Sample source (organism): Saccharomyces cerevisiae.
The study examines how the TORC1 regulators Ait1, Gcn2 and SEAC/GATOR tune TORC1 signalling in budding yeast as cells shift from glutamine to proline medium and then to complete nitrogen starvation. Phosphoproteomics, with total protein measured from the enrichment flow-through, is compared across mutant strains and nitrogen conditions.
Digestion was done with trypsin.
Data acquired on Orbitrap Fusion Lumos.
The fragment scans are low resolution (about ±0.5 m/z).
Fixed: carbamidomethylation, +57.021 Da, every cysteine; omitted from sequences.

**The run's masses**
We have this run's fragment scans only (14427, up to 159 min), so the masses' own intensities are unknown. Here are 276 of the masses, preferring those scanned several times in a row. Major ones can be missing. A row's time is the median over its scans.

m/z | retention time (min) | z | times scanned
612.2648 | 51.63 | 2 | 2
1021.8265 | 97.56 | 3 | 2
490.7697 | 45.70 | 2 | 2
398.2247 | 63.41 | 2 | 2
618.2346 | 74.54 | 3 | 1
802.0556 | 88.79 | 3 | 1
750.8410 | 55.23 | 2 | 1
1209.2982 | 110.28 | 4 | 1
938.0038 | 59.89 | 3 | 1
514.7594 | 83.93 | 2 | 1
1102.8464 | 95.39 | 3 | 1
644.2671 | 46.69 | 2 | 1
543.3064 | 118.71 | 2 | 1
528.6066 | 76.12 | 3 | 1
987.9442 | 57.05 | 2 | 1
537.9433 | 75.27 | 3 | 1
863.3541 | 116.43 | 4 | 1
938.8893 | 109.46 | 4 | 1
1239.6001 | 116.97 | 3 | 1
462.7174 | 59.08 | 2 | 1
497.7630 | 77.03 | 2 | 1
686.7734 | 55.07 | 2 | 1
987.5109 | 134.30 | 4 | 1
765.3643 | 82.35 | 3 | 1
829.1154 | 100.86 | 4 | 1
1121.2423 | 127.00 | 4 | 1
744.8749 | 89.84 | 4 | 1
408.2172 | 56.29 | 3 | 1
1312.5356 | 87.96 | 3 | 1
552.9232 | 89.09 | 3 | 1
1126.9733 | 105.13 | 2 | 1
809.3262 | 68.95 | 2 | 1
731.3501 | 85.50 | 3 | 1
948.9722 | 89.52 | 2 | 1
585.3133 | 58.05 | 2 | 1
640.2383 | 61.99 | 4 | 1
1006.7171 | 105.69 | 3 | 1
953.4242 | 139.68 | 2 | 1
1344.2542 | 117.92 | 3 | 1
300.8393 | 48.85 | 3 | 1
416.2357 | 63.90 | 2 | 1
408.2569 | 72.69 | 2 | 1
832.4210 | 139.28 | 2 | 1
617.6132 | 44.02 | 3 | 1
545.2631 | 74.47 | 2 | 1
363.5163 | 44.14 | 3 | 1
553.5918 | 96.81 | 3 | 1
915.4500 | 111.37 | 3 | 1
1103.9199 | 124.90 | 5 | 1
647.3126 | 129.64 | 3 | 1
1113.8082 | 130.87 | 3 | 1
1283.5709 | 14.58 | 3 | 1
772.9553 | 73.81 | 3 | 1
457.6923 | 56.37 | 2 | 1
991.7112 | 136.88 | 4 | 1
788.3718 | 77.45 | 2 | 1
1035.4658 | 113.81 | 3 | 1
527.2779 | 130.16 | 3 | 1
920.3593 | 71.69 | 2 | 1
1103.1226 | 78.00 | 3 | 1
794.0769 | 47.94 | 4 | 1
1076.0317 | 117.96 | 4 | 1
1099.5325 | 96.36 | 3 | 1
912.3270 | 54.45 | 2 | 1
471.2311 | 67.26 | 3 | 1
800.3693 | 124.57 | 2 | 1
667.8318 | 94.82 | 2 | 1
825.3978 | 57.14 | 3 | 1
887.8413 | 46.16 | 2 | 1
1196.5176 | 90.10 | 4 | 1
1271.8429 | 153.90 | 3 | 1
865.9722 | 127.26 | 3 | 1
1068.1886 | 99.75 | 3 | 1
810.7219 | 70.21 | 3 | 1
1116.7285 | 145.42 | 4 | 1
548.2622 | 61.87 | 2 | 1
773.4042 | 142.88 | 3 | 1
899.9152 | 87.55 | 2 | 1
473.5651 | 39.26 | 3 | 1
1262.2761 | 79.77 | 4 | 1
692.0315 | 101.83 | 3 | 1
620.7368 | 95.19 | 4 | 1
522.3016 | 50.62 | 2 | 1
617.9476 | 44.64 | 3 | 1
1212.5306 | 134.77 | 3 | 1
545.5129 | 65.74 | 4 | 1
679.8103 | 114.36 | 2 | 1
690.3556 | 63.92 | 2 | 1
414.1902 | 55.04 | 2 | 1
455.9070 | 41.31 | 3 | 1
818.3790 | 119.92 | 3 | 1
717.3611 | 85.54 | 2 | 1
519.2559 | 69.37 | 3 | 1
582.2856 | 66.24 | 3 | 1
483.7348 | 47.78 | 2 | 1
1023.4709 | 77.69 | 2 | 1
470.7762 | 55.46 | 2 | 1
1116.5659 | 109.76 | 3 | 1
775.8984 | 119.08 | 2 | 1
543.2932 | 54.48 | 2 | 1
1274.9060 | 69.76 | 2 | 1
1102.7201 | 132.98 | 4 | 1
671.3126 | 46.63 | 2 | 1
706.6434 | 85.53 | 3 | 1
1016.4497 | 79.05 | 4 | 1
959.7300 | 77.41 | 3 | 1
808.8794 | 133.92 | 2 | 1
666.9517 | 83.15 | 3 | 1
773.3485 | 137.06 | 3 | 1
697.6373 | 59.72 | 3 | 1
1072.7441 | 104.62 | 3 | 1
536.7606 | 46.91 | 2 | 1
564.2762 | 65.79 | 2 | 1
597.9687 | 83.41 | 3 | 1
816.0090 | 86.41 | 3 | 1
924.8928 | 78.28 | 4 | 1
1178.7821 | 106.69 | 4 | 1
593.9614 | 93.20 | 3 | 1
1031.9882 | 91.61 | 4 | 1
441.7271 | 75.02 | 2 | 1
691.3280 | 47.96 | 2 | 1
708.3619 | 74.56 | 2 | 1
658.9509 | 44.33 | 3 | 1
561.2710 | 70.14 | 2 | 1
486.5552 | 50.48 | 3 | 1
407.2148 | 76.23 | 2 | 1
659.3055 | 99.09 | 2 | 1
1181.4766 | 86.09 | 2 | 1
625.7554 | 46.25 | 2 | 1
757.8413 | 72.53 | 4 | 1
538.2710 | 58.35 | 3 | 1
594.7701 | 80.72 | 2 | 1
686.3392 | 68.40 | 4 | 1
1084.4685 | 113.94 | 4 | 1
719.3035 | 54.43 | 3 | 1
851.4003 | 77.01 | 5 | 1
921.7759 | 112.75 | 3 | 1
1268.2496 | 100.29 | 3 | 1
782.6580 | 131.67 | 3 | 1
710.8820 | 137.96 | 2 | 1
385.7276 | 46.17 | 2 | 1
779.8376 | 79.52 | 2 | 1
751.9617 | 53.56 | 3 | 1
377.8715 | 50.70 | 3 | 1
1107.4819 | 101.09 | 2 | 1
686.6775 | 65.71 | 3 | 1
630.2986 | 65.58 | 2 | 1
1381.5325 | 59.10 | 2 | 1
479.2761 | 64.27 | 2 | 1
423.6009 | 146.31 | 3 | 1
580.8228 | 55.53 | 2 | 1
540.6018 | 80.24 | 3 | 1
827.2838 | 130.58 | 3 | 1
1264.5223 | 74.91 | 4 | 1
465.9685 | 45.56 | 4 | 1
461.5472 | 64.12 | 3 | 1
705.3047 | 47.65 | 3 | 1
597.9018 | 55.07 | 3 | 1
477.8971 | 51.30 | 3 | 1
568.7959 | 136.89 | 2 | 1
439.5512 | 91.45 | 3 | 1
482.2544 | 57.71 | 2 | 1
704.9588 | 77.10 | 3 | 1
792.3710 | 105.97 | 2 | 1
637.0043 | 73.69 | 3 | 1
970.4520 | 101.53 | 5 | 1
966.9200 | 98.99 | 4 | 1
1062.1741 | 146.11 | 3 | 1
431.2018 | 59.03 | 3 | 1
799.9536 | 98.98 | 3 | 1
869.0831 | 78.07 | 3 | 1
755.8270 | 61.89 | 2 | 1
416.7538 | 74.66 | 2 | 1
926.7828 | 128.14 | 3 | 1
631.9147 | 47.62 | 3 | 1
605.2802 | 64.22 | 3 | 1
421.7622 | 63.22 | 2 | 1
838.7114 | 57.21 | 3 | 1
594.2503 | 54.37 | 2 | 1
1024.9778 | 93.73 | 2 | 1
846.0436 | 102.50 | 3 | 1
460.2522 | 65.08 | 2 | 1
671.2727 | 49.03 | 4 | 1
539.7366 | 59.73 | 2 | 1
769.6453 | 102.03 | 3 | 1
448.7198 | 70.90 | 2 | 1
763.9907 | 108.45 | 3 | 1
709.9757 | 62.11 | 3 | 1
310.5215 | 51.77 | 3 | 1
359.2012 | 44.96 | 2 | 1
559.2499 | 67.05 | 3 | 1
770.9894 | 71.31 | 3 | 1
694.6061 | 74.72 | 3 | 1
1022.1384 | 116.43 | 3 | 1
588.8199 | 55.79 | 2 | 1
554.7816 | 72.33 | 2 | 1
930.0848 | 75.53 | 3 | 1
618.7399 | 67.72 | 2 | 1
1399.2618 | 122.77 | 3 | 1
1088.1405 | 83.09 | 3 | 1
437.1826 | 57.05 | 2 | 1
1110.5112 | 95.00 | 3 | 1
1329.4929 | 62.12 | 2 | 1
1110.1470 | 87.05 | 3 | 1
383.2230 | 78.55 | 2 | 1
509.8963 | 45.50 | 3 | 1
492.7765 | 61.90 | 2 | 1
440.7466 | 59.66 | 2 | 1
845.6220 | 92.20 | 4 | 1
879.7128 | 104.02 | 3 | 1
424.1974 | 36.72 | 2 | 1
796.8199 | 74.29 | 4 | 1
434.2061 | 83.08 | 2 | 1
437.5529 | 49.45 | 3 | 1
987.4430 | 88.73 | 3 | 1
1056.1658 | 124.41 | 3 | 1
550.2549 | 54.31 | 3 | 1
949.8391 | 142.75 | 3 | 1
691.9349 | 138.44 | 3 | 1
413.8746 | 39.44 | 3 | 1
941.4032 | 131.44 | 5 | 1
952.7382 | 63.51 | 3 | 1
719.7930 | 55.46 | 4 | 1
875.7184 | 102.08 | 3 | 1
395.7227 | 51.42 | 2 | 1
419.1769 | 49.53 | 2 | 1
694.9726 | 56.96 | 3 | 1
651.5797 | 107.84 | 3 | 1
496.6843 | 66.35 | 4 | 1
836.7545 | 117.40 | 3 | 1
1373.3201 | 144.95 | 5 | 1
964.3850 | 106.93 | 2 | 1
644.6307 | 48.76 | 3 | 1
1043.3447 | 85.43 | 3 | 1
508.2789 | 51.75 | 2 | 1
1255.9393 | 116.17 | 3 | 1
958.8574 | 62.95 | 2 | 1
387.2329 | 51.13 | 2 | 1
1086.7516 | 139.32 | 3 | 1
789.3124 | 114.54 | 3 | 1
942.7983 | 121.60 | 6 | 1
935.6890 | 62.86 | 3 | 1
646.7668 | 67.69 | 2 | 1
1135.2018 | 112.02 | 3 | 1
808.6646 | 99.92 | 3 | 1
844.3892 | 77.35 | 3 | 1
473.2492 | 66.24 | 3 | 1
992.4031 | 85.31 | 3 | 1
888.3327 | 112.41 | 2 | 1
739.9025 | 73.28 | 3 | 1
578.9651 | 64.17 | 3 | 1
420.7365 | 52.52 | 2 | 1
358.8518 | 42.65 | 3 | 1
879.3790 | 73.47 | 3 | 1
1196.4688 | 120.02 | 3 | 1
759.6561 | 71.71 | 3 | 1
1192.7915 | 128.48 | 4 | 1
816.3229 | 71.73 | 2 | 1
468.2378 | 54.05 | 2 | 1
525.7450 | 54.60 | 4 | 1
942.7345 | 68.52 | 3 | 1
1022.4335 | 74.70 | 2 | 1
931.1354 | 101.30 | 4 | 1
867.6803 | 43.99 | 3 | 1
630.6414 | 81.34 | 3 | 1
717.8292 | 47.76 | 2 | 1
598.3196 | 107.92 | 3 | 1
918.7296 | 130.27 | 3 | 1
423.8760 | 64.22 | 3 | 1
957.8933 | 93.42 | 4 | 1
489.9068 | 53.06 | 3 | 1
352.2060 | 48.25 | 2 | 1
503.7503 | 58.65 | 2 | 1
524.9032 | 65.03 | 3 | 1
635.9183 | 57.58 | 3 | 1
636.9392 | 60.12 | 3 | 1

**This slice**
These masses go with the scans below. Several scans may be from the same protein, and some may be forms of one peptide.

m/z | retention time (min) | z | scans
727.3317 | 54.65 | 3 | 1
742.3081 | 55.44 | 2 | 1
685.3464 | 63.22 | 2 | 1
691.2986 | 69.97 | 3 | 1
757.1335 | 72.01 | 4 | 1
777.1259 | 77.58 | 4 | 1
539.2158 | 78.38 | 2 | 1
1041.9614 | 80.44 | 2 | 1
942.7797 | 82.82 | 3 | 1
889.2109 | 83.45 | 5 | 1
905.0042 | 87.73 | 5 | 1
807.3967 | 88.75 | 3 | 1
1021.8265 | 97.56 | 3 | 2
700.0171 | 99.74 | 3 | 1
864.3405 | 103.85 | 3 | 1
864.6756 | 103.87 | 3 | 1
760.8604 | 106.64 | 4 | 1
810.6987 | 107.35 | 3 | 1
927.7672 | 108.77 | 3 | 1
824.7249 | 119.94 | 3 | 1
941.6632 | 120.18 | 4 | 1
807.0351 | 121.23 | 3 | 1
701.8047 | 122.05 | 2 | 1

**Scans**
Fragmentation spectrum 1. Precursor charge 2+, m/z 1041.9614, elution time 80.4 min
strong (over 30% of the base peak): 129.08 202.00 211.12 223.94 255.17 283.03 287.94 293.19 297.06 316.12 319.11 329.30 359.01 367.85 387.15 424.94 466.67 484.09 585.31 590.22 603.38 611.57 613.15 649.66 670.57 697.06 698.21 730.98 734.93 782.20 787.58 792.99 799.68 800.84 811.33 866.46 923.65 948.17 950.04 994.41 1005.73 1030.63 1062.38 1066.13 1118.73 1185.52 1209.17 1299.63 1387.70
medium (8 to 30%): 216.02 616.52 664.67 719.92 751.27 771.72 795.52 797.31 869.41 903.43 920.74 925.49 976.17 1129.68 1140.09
Hits: {"SNNAPNAS[+79.9663]DDDDALSQLKK": "85%"}
From: Bud site selection protein 6 (BUD6, P41697)
Peak annotations: y5 = 603.38; y7 = 787.58; b2 = 202.00; b3 = 316.12; b4 = 387.15; b5 = 484.09; y1-H2O = 129.08; y13-H3PO4 = 1387.70; y14-H3PO4 2+ = 751.27

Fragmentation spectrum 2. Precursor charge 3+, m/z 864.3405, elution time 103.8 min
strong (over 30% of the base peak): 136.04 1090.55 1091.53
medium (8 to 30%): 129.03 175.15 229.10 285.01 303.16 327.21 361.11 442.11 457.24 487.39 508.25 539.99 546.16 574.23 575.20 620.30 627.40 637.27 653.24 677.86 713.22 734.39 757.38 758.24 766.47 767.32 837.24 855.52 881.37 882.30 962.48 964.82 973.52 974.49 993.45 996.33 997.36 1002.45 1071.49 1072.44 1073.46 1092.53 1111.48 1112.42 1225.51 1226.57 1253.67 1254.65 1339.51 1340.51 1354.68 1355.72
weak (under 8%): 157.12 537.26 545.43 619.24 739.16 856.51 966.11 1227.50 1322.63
Hits: {"RTS[+79.9663]DLSDFSYNNDDDEEFGER": "50%", "RT[+79.9663]SDLSDFSYNNDDDEEFGER": "45%"}
From: Glycerol uptake/efflux facilitator protein (FPS1, P23900)
Peak annotations for the first candidate: y1 = 175.15; y3 = 361.11; y4 = 508.25; y5 = 637.27; y6 = 766.47; y7 = 881.37; y8 = 996.33; y9 = 1111.48; y10 = 1225.51; y11 = 1339.51; b4 = 539.99; b5 = 653.24; b8 = 1002.45; b9 2+ = 545.43; y1-H2O = 157.12; y5-H2O = 619.24; y5-NH3 = 620.30; y11-NH3 = 1322.63; b4-H3PO4 = 442.11; b7-H3PO4 = 757.38; b7-H2O = 837.24; b9-H2O = 1071.49; b17-H3PO4 2+ = 993.45; a1 = 129.03; b3-H3PO4 or b5 2+ = 327.21; Imm-Y = 136.04; b7-H3PO4 iso1 = 758.24; y7 iso1 = 882.30; y8 iso1 = 997.36; y9 iso1 = 1112.42; y11 iso1 = 1340.51

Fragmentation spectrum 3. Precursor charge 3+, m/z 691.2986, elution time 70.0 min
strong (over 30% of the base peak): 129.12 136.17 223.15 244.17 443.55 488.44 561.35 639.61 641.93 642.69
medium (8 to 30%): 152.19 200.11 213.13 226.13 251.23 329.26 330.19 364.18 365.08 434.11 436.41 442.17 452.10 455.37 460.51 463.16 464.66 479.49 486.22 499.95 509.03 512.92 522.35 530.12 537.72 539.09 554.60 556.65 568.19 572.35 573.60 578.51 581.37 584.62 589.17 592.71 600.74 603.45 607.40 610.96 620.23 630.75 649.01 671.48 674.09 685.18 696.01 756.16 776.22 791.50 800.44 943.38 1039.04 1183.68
Hits: {"HIINES[+79.9663]DSDT[+79.9663]EVEAKPK": "60%", "HIINES[+79.9663]DS[+79.9663]DTEVEAKPK": "25%", "HIINESDS[+79.9663]DT[+79.9663]EVEAKPK": "10%"}
From: Mediator of replication checkpoint protein 1 (MRC1, P25588)
Peak annotations for the first candidate: y2 = 244.17; y5 = 572.35; y6 = 671.48; y7 = 800.44; y10 = 1183.68; b2 = 251.23; b3 = 364.18; b5 = 607.40; b8 2+ = 488.44; b16 3+ = 642.69; y1-H2O = 129.12; b7-H3PO4 = 791.50; a2 = 223.15

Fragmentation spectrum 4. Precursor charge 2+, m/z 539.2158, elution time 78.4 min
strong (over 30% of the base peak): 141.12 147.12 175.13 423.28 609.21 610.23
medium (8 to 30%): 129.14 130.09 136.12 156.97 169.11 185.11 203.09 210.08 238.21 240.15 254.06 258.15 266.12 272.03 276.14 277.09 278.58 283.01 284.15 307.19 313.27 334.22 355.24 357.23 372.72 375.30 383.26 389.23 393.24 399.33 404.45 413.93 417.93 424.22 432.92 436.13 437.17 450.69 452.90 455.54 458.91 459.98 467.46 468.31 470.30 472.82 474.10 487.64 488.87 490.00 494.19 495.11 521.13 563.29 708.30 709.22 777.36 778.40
Hits: {"DSS[+79.9663]VDAFEK": "90%", "DS[+79.9663]SVDAFEK": "10%"}
From: Eukaryotic translation initiation factor 2 subunit beta (SUI3, P09064)
Peak annotations for the first candidate: y1 = 147.12; y2 = 276.14; y3 = 423.28; y4 = 494.19; y5 = 609.21; y6 = 708.30; b2 = 203.09; y2-H2O = 258.15; y7-H3PO4 = 777.36; b2-H2O = 185.11; b3-H3PO4 = 272.03; a2 = 175.13; y5 iso1 = 610.23; y7-H3PO4 iso1 = 778.40

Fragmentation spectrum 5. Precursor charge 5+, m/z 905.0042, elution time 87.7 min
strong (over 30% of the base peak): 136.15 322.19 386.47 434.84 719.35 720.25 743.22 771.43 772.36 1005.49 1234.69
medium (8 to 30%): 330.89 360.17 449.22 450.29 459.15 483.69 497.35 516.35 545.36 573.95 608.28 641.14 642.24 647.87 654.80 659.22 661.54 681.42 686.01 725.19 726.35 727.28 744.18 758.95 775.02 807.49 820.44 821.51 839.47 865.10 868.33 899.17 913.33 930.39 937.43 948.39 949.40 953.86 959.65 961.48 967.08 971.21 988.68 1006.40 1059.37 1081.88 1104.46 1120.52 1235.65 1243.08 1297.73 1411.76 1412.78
Hits: {"YERPPQPPPAYDPNHRPPS[+79.9663]SSENS[+79.9663]AAANVNDGQTPYHFR": "15%", "YERPPQPPPAYDPNHRPPSS[+79.9663]SENS[+79.9663]AAANVNDGQTPYHFR": "15%", "YERPPQPPPAYDPNHRPPSSS[+79.9663]ENS[+79.9663]AAANVNDGQTPYHFR": "15%", "YERPPQPPPAYDPNHRPPS[+79.9663]SS[+79.9663]ENSAAANVNDGQTPYHFR": "10%"}
From: Protein PNS1 (PNS1, Q12412), if the peptide is right
Peak annotations for the first candidate: y2 = 322.19; y3 = 459.15; y5 = 719.35; y5 2+ = 360.17; y6 = 820.44; y7 = 948.39; y8 = 1005.49; y9 = 1120.52; b3 = 449.22; b6 = 771.43; b6 2+ = 386.47; b7 = 868.33; b7 2+ = 434.84; b12 = 1411.76; y10 or b33 3+ = 1234.69; Imm-Y = 136.15; y5 iso1 = 720.25; b6 iso1 = 772.36; y8 iso1 = 1006.40; b12 iso1 = 1412.78

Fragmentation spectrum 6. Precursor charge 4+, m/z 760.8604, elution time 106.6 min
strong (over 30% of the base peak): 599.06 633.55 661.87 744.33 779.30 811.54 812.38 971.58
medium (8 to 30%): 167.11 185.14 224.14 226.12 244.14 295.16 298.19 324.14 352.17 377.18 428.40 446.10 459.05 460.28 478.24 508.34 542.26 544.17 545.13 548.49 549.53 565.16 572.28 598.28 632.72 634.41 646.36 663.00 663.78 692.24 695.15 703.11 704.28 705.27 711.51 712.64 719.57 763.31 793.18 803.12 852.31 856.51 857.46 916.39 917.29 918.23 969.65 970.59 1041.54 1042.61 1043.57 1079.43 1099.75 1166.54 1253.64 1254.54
Hits: {"SSS[+79.9663]PSPSTPPVTTLPSLASSYHSNTQSSR": "45%", "SSSPSPSTPPVT[+79.9663]TLPSLASSYHSNTQSSR": "15%", "SS[+79.9663]SPSPSTPPVTTLPSLASSYHSNTQSSR": "10%", "S[+79.9663]SSPSPSTPPVTTLPSLASSYHSNTQSSR": "10%"}
From: Protein SDS23 (SDS23, P53172)
Peak annotations for the first candidate: y7 = 779.30; y8 = 916.39; y9 = 1079.43; y10 = 1166.54; y11 = 1253.64; y13 2+ = 719.57; y14 2+ = 763.31; y15 2+ = 811.54; y21 3+ = 744.33; b3-H2O = 324.14; b3-H3PO4 or y2-H2O = 244.14; y6 or b7-H2O = 692.24; y8 iso1 = 917.29; y11 iso1 = 1254.54

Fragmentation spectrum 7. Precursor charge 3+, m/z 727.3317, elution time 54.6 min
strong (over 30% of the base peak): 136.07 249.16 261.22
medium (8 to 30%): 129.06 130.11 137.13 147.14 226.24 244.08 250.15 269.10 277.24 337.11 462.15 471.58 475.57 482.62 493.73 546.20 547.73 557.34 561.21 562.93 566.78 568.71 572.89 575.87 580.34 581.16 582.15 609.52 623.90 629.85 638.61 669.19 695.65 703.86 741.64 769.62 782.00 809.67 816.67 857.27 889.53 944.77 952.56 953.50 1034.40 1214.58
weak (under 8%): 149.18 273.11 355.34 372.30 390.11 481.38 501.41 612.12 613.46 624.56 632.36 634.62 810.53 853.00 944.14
Hits: {"LYGNNNNDDDRNINSAENK": "99%"}
From: Bud site selection protein 6 (BUD6, P41697)
Peak annotations: y1 = 147.14; y2 = 261.22; y3 = 390.11; y8 = 889.53; y10 2+ = 581.16; y11 2+ = 638.61; y17 2+ = 952.56; y18 2+ = 1034.40; b2 = 277.24; b10 2+ = 568.71; y1-H2O = 129.06; y2-NH3 = 244.08; y3-H2O = 372.30; a2 = 249.16; Imm-Y = 136.07

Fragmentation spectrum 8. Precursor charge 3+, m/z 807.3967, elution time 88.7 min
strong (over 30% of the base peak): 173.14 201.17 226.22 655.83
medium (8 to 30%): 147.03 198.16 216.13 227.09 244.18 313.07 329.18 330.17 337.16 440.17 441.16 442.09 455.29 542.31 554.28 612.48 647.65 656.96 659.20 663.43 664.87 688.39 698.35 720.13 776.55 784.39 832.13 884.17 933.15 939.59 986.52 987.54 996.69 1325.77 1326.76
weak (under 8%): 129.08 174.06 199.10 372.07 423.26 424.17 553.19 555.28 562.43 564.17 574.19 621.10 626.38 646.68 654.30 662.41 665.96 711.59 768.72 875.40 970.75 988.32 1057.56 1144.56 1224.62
Hits: {"SIEPQSQIITTSSNHSNALS[+79.9663]PK picked at isotope +1": "75%", "SIEPQSQIITTSSNHS[+79.9663]NALSPK picked at isotope +1": "15%"}
From: Mediator of replication checkpoint protein 1 (MRC1, P25588)
Peak annotations for the first candidate: y1 = 147.03; y2 = 244.18; y17 2+ = 933.15; b2 = 201.17; y1-H2O = 129.08; y2-H2O = 226.22; y7-H3PO4 = 698.35; y11-H3PO4 2+ = 562.43; y12-H3PO4 = 1224.62; y13-H3PO4 2+ = 663.43; y14-H3PO4 2+ = 720.13; y15-H3PO4 2+ = 776.55; y17-H3PO4 2+ = 884.17; b18-H2O 2+ = 939.59; a2 = 173.14

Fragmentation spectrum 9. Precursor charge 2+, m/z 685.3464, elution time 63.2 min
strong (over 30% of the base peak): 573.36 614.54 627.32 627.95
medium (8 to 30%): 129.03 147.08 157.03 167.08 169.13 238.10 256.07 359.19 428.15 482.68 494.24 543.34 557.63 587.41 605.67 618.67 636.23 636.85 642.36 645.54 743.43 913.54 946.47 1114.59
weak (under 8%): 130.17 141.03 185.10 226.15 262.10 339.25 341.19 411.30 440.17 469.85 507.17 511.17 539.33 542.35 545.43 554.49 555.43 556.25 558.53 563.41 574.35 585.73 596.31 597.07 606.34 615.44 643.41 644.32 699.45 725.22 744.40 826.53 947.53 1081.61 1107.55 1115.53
Hits: {"RLSSVVTTS[+79.9663]PDK": "85%", "RLSSVVTT[+79.9663]SPDK": "15%"}
From: Bud site selection protein 6 (BUD6, P41697)
Peak annotations for the first candidate: y1 = 147.08; y2 = 262.10; y3 = 359.19; y5 = 627.32; y9 2+ = 507.17; b5 = 543.34; b6 = 642.36; b7 = 743.43; y3-H2O = 341.19; y4-H3PO4 = 428.15; b3-H2O = 339.25; b8-H2O = 826.53; b9-H3PO4 = 913.54; b11-H3PO4 2+ = 563.41; a1 or y1-H2O = 129.03; precursor-H3PO4 2+ = 636.85; b6 iso1 = 643.41; b7 iso1 = 744.40

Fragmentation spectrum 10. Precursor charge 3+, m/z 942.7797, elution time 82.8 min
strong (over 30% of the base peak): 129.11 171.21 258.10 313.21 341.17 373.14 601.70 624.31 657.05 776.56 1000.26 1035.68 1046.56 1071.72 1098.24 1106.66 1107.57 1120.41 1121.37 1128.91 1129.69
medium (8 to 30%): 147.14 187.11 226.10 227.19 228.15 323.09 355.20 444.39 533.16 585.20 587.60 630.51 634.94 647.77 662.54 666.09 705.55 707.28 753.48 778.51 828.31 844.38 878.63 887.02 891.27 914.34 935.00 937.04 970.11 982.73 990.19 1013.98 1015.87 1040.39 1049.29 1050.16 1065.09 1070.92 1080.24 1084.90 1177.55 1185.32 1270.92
Hits: {"LGSTIDAADEVVEDNTSQS[+79.9663]QRRPEK picked at isotope +1": "35%", "LGSTIDAADEVVEDNTS[+79.9663]QSQRRPEK picked at isotope +1": "30%", "LGSTIDAADEVVEDNT[+79.9663]SQSQRRPEK picked at isotope +1": "25%"}
From: UBX domain-containing protein 1 (SHP1, P34223)
Peak annotations for the first candidate: y1 = 147.14; y3 = 373.14; y3 2+ = 187.11; y17 2+ = 1049.29; y18 2+ = 1084.90; y19 2+ = 1120.41; b2 = 171.21; b3 = 258.10; b9 = 844.38; y1-H2O = 129.11; y3-H2O = 355.20; y11-H3PO4 2+ = 657.05; y17-H3PO4 2+ = 1000.26; y18-H3PO4 2+ = 1035.68; y21-H3PO4 2+ = 1185.32; b4-H2O = 341.17; a5 = 444.39; y13 2+ or y14-H3PO4 2+ = 828.31; y20 2+ or y9-H2O = 1177.55

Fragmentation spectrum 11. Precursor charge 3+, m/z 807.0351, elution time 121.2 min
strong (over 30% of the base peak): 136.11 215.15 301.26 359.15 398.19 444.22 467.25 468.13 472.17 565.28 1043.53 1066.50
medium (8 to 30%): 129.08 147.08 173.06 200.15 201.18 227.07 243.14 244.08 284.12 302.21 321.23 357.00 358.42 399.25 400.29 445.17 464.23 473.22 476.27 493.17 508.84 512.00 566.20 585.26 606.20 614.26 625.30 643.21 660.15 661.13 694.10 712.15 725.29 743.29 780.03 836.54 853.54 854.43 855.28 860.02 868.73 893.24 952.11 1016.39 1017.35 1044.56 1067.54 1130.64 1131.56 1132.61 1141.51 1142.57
Hits: {"LENSTDINEYVTAQEFPS[+79.9663]PGK": "99%"}
From: Uncharacterized protein YMR124W (YMR124W, P39523)
Peak annotations: y1 = 147.08; y3 = 301.26; y5 = 565.28; y10 = 1141.51; b2 = 243.14; b4 = 444.22; b6 = 660.15; b9 = 1016.39; b15 2+ = 854.43; y1-H2O = 129.08; y3-NH3 = 284.12; y5-H3PO4 = 467.25; y6-H3PO4 = 614.26; y7-H3PO4 = 743.29; y10-H3PO4 = 1043.53; b6-NH3 = 643.21; a2 = 215.15; Imm-Y = 136.11; b4 iso1 = 445.17; y5 iso1 = 566.20; b6 iso1 = 661.13; b9 iso1 = 1017.35; y10-H3PO4 iso1 = 1044.56

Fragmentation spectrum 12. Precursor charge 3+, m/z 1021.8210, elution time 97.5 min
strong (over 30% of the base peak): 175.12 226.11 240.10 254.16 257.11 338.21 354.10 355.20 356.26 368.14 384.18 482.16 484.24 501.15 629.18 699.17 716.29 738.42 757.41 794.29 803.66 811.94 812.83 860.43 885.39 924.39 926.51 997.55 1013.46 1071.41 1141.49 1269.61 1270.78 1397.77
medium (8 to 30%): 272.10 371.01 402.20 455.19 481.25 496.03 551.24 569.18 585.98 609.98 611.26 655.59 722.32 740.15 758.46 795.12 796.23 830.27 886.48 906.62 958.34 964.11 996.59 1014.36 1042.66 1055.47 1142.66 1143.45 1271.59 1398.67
Hits: {"N[+0.9840]GNDSNINIQPSSVPQQQQQQQQYYR": "85%", "NGN[+0.9840]DSNINIQPSSVPQQQQQQQQYYR": "10%"}
From: Uncharacterized protein YMR124W (YMR124W, P39523)
Peak annotations for the first candidate: y1 = 175.12; y2 = 338.21; y3 = 501.15; y4 = 629.18; y5 = 757.41; y6 = 885.39; y7 = 1013.46; y8 = 1141.49; y9 = 1269.61; y10 = 1397.77; y12 2+ = 811.94; b4 = 402.20; b7 = 716.29; b8 = 830.27; b10 = 1071.41; y4-H2O = 611.26; y5 iso1 = 758.46; y6 iso1 = 886.48; y7 iso1 = 1014.36; y8 iso1 = 1142.66; y9 iso1 = 1270.78; y10 iso1 = 1398.67

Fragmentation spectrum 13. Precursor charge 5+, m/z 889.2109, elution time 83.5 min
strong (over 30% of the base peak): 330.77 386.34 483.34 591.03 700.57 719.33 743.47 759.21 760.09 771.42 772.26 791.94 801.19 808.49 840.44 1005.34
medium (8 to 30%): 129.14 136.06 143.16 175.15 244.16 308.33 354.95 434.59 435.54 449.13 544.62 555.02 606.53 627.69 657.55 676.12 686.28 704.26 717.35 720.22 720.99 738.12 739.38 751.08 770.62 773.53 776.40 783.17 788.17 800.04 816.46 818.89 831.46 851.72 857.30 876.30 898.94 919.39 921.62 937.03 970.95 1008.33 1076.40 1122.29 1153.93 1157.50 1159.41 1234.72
Hits: {"YERPPQPPPAYDPNHRPPSSSENS[+79.9663]AAANVNDGQTPYHFR picked at isotope +1": "20%", "YERPPQPPPAYDPNHRPPSSS[+79.9663]ENSAAANVNDGQTPYHFR picked at isotope +1": "15%", "YERPPQPPPAY[+79.9663]DPNHRPPSSSENSAAANVNDGQTPYHFR picked at isotope +1": "15%", "YERPPQPPPAYDPNHRPPS[+79.9663]SSENSAAANVNDGQTPYHFR picked at isotope +1": "15%"}
From: Protein PNS1 (PNS1, Q12412), if the peptide is right
Peak annotations for the first candidate: y1 = 175.15; y5 = 719.33; y8 = 1005.34; b3 = 449.13; b6 = 771.42; b6 2+ = 386.34; b7 2+ = 434.59; b8 2+ = 483.34; Imm-Y = 136.06; y5 iso1 = 720.22; b6 iso1 = 772.26

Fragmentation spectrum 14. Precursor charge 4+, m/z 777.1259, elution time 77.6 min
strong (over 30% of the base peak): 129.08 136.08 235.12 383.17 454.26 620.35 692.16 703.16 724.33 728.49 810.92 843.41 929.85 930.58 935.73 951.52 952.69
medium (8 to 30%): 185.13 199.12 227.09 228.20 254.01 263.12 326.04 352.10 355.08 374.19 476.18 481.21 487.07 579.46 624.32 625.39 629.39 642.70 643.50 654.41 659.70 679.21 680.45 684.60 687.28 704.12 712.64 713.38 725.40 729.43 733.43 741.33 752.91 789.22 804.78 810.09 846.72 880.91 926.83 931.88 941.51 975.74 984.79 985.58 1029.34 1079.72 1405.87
Hits: {"S[+79.9663]DS[+79.9663]EVNQEAKPEVKPEVKPETHINLK": "99%"}
From: Ubiquitin-like protein SMT3 (SMT3, Q12306)
Peak annotations: y3 = 374.19; y5 = 624.32; y8 = 951.52; y9 = 1079.72; y11 2+ = 654.41; y12 2+ = 703.16; y15 2+ = 880.91; y16 2+ = 929.85; y16 3+ = 620.35; y22 3+ = 843.41; y1-H2O = 129.08; y17-H2O 2+ = 984.79; b2-H3PO4 = 185.13; b3-H3PO4 = 352.10; b4-H3PO4 = 481.21; y8 2+ or b8-H3PO4 2+ = 476.18; y18 2+ or b18-H3PO4 2+ = 1029.34; precursor-H3PO4 4+ = 752.91; y8 iso1 = 952.69

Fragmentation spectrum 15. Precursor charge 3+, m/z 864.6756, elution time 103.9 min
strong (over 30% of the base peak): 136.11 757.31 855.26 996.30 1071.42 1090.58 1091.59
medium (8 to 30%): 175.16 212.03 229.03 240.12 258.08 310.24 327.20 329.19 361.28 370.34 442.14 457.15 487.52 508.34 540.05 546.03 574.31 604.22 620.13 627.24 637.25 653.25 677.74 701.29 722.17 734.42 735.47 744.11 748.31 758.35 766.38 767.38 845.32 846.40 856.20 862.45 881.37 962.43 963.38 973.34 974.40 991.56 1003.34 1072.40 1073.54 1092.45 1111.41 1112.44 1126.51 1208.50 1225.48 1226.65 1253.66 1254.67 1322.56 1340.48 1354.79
Hits: {"RTS[+79.9663]DLSDFSYNNDDDEEFGER picked at isotope +1": "75%", "RT[+79.9663]SDLSDFSYNNDDDEEFGER picked at isotope +1": "20%"}
From: Glycerol uptake/efflux facilitator protein (FPS1, P23900)
Peak annotations for the first candidate: y1 = 175.16; y3 = 361.28; y4 = 508.34; y5 = 637.25; y6 = 766.38; y7 = 881.37; y8 = 996.30; y9 = 1111.41; y10 = 1225.48; b2 = 258.08; b4 = 540.05; b5 = 653.25; b7 = 855.26; b10 2+ = 627.24; y6-H2O = 748.31; b2-H2O = 240.12; b4-H3PO4 = 442.14; b7-H3PO4 = 757.31; b9-H2O = 1071.42; a8 = 974.40; b3-H3PO4 or b5 2+ = 327.20; Imm-Y = 136.11; b7-H3PO4 iso1 = 758.35; b7 iso1 = 856.20; y9 iso1 = 1112.44; y10 iso1 = 1226.65

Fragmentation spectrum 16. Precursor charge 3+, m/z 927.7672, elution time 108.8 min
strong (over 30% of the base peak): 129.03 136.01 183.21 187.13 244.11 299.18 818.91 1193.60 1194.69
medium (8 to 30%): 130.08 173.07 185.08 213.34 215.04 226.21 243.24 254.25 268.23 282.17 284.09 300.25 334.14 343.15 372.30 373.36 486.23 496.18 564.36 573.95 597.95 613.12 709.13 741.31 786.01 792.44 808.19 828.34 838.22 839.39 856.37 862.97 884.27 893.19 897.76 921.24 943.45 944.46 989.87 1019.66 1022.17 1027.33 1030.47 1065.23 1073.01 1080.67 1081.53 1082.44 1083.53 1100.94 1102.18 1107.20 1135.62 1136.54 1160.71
Hits: {"NDS[+79.9663]PSDTSIVYETVIHDNDLNKPK": "75%", "NDSPSDTS[+79.9663]IVYETVIHDNDLNKPK": "5%", "NDSPSDT[+79.9663]SIVYETVIHDNDLNKPK": "5%", "NDSPSDTSIVYET[+79.9663]VIHDNDLNKPK": "5%"}
From: Chromatin structure-remodeling complex subunit RSC7 (NPL6, P32832)
Peak annotations for the first candidate: y2 = 244.11; y3 = 372.30; y3 2+ = 187.13; y4 = 486.23; y7 = 828.34; y8 = 943.45; y10 = 1193.60; y15 2+ = 893.19; y19 2+ = 1100.94; b8 = 884.27; y1-H2O = 129.03; y22-H3PO4 3+ = 818.91; b3-H3PO4 = 299.18; b14-H2O 2+ = 786.01; Imm-Y = 136.01; y8 iso1 = 944.46

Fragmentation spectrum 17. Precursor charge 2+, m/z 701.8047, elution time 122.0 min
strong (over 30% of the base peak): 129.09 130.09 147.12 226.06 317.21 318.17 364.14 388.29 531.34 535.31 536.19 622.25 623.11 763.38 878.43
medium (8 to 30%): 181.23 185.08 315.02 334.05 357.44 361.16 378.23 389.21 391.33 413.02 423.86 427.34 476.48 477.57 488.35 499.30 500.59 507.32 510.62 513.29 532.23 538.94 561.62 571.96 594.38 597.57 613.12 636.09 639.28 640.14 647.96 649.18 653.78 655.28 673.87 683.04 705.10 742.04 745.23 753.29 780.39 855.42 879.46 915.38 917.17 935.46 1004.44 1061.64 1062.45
Hits: {"ENGS[+79.9663]GDDLFAGLK": "99%"}
From: Eukaryotic translation initiation factor 2 subunit beta (SUI3, P09064)
Peak annotations: y1 = 147.12; y3 = 317.21; y4 = 388.29; y5 = 535.31; y7 = 763.38; y8 = 878.43; y9 = 935.46; y1-H2O = 129.09; y1-NH3 = 130.09; y10-H3PO4 = 1004.44; y11-H3PO4 2+ = 531.34; b2-H2O = 226.06; b6-NH3 = 623.11; y4 iso1 = 389.21; y8 iso1 = 879.46

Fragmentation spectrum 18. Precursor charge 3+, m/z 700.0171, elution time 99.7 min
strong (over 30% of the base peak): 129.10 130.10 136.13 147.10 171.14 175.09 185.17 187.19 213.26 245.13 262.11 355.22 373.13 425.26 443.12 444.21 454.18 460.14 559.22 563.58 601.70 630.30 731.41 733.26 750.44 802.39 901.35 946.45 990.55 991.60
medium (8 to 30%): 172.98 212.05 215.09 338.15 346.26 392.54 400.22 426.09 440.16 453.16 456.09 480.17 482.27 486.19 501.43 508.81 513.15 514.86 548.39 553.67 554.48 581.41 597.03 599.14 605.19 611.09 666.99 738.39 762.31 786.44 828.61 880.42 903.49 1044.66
Hits: {"VATTAVSPS[+79.9663]TISTATAVNNGR": "35%", "VATTAVS[+79.9663]PSTISTATAVNNGR": "30%", "VATTAVSPST[+79.9663]ISTATAVNNGR": "20%"}
From: Transcriptional regulatory protein PHO23 (PHO23, P50947)
Peak annotations for the first candidate: y1 = 175.09; y3 = 346.26; y4 = 460.14; y5 = 559.22; y7 = 731.41; y8 = 802.39; y9 = 903.49; y10 = 990.55; b2 = 171.14; b4 = 373.13; y2-NH3 = 215.09; b4-H2O = 355.22; y6 or b7 = 630.30

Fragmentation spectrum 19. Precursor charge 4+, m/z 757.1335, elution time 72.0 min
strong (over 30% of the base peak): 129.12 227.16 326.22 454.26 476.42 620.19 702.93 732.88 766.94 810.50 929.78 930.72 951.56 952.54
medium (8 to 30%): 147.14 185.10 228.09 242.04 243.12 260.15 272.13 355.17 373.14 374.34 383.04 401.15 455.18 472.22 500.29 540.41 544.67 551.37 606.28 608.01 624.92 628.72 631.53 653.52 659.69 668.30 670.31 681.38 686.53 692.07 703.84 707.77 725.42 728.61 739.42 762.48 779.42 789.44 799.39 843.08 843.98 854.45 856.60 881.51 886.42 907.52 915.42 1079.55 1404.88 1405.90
Against scan 14, this peptide measures about 79.97 Da lighter. Recurring here: that scan's y3, y8, y9, y12 2+, y16 2+ and y16 3+.
Hits: {"S[+79.9663]DSEVNQEAKPEVKPEVKPETHINLK": "65%", "SDS[+79.9663]EVNQEAKPEVKPEVKPETHINLK": "35%"}
From: Ubiquitin-like protein SMT3 (SMT3, Q12306)
Peak annotations for the first candidate: y1 = 147.14; y2 = 260.15; y3 = 374.34; y6 = 725.42; y7 = 854.45; y8 = 951.56; y8 2+ = 476.42; y9 = 1079.55; y9 2+ = 540.41; y12 = 1404.88; y12 2+ = 702.93; y13 2+ = 766.94; y16 2+ = 929.78; y16 3+ = 620.19; y21 3+ = 810.50; y23 3+ = 886.42; y1-H2O = 129.12; y5-H2O = 606.28; b2-H3PO4 = 185.10; b3-H3PO4 = 272.13; b4-H3PO4 = 401.15; b5-H3PO4 = 500.29; b14-H3PO4 2+ = 762.48; y18 3+ or b18-H2O 3+ = 686.53; y24 3+ or b16-H2O 2+ = 915.42; precursor-H3PO4 4+ = 732.88; y8 iso1 = 952.54; y12 iso1 = 1405.90

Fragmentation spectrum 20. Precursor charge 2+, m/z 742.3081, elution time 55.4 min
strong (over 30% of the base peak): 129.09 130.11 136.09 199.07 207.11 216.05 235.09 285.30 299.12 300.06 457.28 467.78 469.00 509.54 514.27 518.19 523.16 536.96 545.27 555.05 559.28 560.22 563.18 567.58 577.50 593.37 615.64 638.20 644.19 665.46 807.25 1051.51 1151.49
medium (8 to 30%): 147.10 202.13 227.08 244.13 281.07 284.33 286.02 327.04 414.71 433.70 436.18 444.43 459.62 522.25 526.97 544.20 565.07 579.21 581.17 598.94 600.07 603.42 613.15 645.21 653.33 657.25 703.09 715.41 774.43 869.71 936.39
Hits: {"SFTNS[+79.9663]QTDSTTSK": "55%", "SFT[+79.9663]NSQTDSTTSK": "25%", "SFTNSQT[+79.9663]DSTTSK": "20%"}
From: Mediator of replication checkpoint protein 1 (MRC1, P25588)
Peak annotations for the first candidate: y1 = 147.10; y4 = 436.18; y5 = 523.16; y6 = 638.20; b2 = 235.09; y1-H2O = 129.09; y9-H3PO4 = 936.39; y11-H3PO4 = 1151.49; b5-H2O = 598.94; a2 = 207.11

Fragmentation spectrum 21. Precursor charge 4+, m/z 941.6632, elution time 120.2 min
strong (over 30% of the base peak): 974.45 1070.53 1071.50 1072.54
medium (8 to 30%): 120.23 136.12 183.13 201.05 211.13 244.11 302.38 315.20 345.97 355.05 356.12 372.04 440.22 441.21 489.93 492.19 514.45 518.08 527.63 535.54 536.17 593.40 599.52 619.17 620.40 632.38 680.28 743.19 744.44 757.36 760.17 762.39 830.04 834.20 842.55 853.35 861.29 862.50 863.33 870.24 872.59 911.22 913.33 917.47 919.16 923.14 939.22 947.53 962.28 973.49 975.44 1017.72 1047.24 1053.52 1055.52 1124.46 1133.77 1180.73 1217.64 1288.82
Hits: {"QDQYYNLNS[+79.9663]KTS[+79.9663]GAPIGSFDEAFPTENDNKPR": "15%", "QDQYYNLNS[+79.9663]KTSGAPIGS[+79.9663]FDEAFPTENDNKPR": "10%", "QDQYYNLNS[+79.9663]KT[+79.9663]SGAPIGSFDEAFPTENDNKPR": "10%", "QDQYYNLNSKTS[+79.9663]GAPIGS[+79.9663]FDEAFPTENDNKPR": "5%"}
From: Protein PNS1 (PNS1, Q12412), if the peptide is right
Peak annotations for the first candidate: y4 = 514.45; y5 2+ = 315.20; y7 = 872.59; y8 = 973.49; y9 = 1070.53; y10 = 1217.64; y18 2+ = 1017.72; b2 = 244.11; b5-H2O = 680.28; precursor-H3PO4 4+ = 917.47; Imm-F = 120.23; Imm-Y = 136.12; y9 iso1 = 1071.50

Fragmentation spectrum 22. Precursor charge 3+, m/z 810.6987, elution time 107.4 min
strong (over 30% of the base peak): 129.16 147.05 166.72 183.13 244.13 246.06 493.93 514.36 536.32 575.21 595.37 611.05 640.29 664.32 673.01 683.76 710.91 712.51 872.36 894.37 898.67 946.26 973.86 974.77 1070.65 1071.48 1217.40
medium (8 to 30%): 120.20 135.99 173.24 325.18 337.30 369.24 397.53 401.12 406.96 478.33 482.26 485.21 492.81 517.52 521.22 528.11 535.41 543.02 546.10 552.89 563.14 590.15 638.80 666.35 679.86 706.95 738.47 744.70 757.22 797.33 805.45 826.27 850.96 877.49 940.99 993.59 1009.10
Hits: {"TSGAPIGS[+79.9663]FDEAFPTENDNKPR": "75%", "TS[+79.9663]GAPIGSFDEAFPTENDNKPR": "5%", "T[+79.9663]SGAPIGSFDEAFPTENDNKPR": "5%"}
From: Protein PNS1 (PNS1, Q12412)
Peak annotations for the first candidate: y4 = 514.36; y7 = 872.36; y9 = 1070.65; y10 = 1217.40; y17 2+ = 1009.10; b3 = 246.06; y17 3+ or y18-H3PO4 3+ = 673.01; Imm-F = 120.20; y9 iso1 = 1071.48

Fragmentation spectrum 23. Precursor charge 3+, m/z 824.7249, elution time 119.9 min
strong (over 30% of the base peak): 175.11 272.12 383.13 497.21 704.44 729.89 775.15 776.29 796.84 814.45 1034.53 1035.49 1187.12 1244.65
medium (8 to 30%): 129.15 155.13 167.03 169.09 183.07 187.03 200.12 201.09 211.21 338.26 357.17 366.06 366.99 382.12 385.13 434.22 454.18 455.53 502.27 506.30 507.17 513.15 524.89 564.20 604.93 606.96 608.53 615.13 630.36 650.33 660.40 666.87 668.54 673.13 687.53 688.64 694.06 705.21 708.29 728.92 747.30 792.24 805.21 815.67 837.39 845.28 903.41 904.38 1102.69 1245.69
Hits: {"AMS[+79.9663]LQSFPNGNPLMQAPTPHPR picked at isotope +1": "65%", "AMSLQS[+79.9663]FPNGNPLMQAPTPHPR picked at isotope +1": "25%", "AMSLQS[+79.9663]FPN[+0.9840]GNPLMQAPTPHPR": "10%"}
From: Uncharacterized protein YMR124W (YMR124W, P39523)
Peak annotations for the first candidate: y1 = 175.11; y2 = 272.12; y4 = 506.30; y6 = 704.44; y8 = 903.41; y9 = 1034.53; y11 = 1244.65; y13 2+ = 708.29; b7 = 845.28; b4-H3PO4 = 385.13; b5-H3PO4 = 513.15; b7-H3PO4 = 747.30; y9 iso1 = 1035.49; y11 iso1 = 1245.69

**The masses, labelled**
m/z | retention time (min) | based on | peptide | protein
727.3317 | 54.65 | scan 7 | LYGNNNNDDDRNINSAENK | BUD6
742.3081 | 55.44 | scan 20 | SFTNS[+79.9663]QTDSTTSK (site uncertain) | MRC1
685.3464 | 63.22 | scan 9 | RLSSVVTTS[+79.9663]PDK (site uncertain) | BUD6
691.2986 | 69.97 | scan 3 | HIINES[+79.9663]DSDT[+79.9663]EVEAKPK (site uncertain) | MRC1
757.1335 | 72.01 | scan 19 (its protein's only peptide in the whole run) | S[+79.9663]DSEVNQEAKPEVKPEVKPETHINLK (site uncertain) | SMT3 (rests on one peptide)
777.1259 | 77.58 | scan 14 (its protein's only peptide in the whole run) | S[+79.9663]DS[+79.9663]EVNQEAKPEVKPEVKPETHINLK | SMT3 (rests on one peptide)
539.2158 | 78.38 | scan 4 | DSS[+79.9663]VDAFEK (site uncertain) | SUI3
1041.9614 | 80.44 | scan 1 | SNNAPNAS[+79.9663]DDDDALSQLKK | BUD6
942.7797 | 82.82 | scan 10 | LGSTIDAADEVVEDNTSQS[+79.9663]QRRPEK picked at isotope +1 (site uncertain) | SHP1
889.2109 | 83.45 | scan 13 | YERPPQPPPAYDPNHRPPSSSENS[+79.9663]AAANVNDGQTPYHFR picked at isotope +1 (only a guess) | PNS1, if the peptide is right
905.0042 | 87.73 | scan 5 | YERPPQPPPAYDPNHRPPS[+79.9663]SSENS[+79.9663]AAANVNDGQTPYHFR (only a guess) | PNS1, if the peptide is right
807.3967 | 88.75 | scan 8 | SIEPQSQIITTSSNHSNALS[+79.9663]PK picked at isotope +1 (site uncertain) | MRC1
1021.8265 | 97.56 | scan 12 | N[+0.9840]GNDSNINIQPSSVPQQQQQQQQYYR (site uncertain) | YMR124W
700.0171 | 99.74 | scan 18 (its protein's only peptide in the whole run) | VATTAVSPS[+79.9663]TISTATAVNNGR (site uncertain) | PHO23 (rests on one peptide)
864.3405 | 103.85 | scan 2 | RTS[+79.9663]DLSDFSYNNDDDEEFGER (site uncertain) | FPS1
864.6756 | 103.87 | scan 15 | RTS[+79.9663]DLSDFSYNNDDDEEFGER picked at isotope +1 (site uncertain) | FPS1
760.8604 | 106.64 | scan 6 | SSS[+79.9663]PSPSTPPVTTLPSLASSYHSNTQSSR (site uncertain) | SDS23
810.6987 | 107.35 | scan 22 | TSGAPIGS[+79.9663]FDEAFPTENDNKPR (site uncertain) | PNS1
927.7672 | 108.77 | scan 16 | NDS[+79.9663]PSDTSIVYETVIHDNDLNKPK (site uncertain) | NPL6
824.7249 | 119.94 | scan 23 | AMS[+79.9663]LQSFPNGNPLMQAPTPHPR picked at isotope +1 (modification uncertain) | YMR124W
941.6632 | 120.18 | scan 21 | QDQYYNLNS[+79.9663]KTS[+79.9663]GAPIGSFDEAFPTENDNKPR (only a guess) | PNS1, if the peptide is right
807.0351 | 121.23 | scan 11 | LENSTDINEYVTAQEFPS[+79.9663]PGK | YMR124W
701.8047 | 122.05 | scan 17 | ENGS[+79.9663]GDDLFAGLK | SUI3

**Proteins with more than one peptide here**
- Scans 1, 7 and 9: 3 peptides of Bud site selection protein 6 (BUD6, P41697). These scans cover residues 226-244, 298-316 and 345-356 of its 788 residues.
- Scans 3, 8 and 20: 3 peptides of Mediator of replication checkpoint protein 1 (MRC1, P25588). These scans cover residues 196-217, 600-616 and 961-973 of its 1096 residues.
- Scans 4 and 17: 2 peptides of Eukaryotic translation initiation factor 2 subunit beta (SUI3, P09064). These scans cover residues 37-49 and 90-98 of its 285 residues.
- Scans 11, 12 and 23: 3 peptides of Uncharacterized protein YMR124W (YMR124W, P39523). These scans cover residues 44-69, 260-281 and 602-622 of its 943 residues.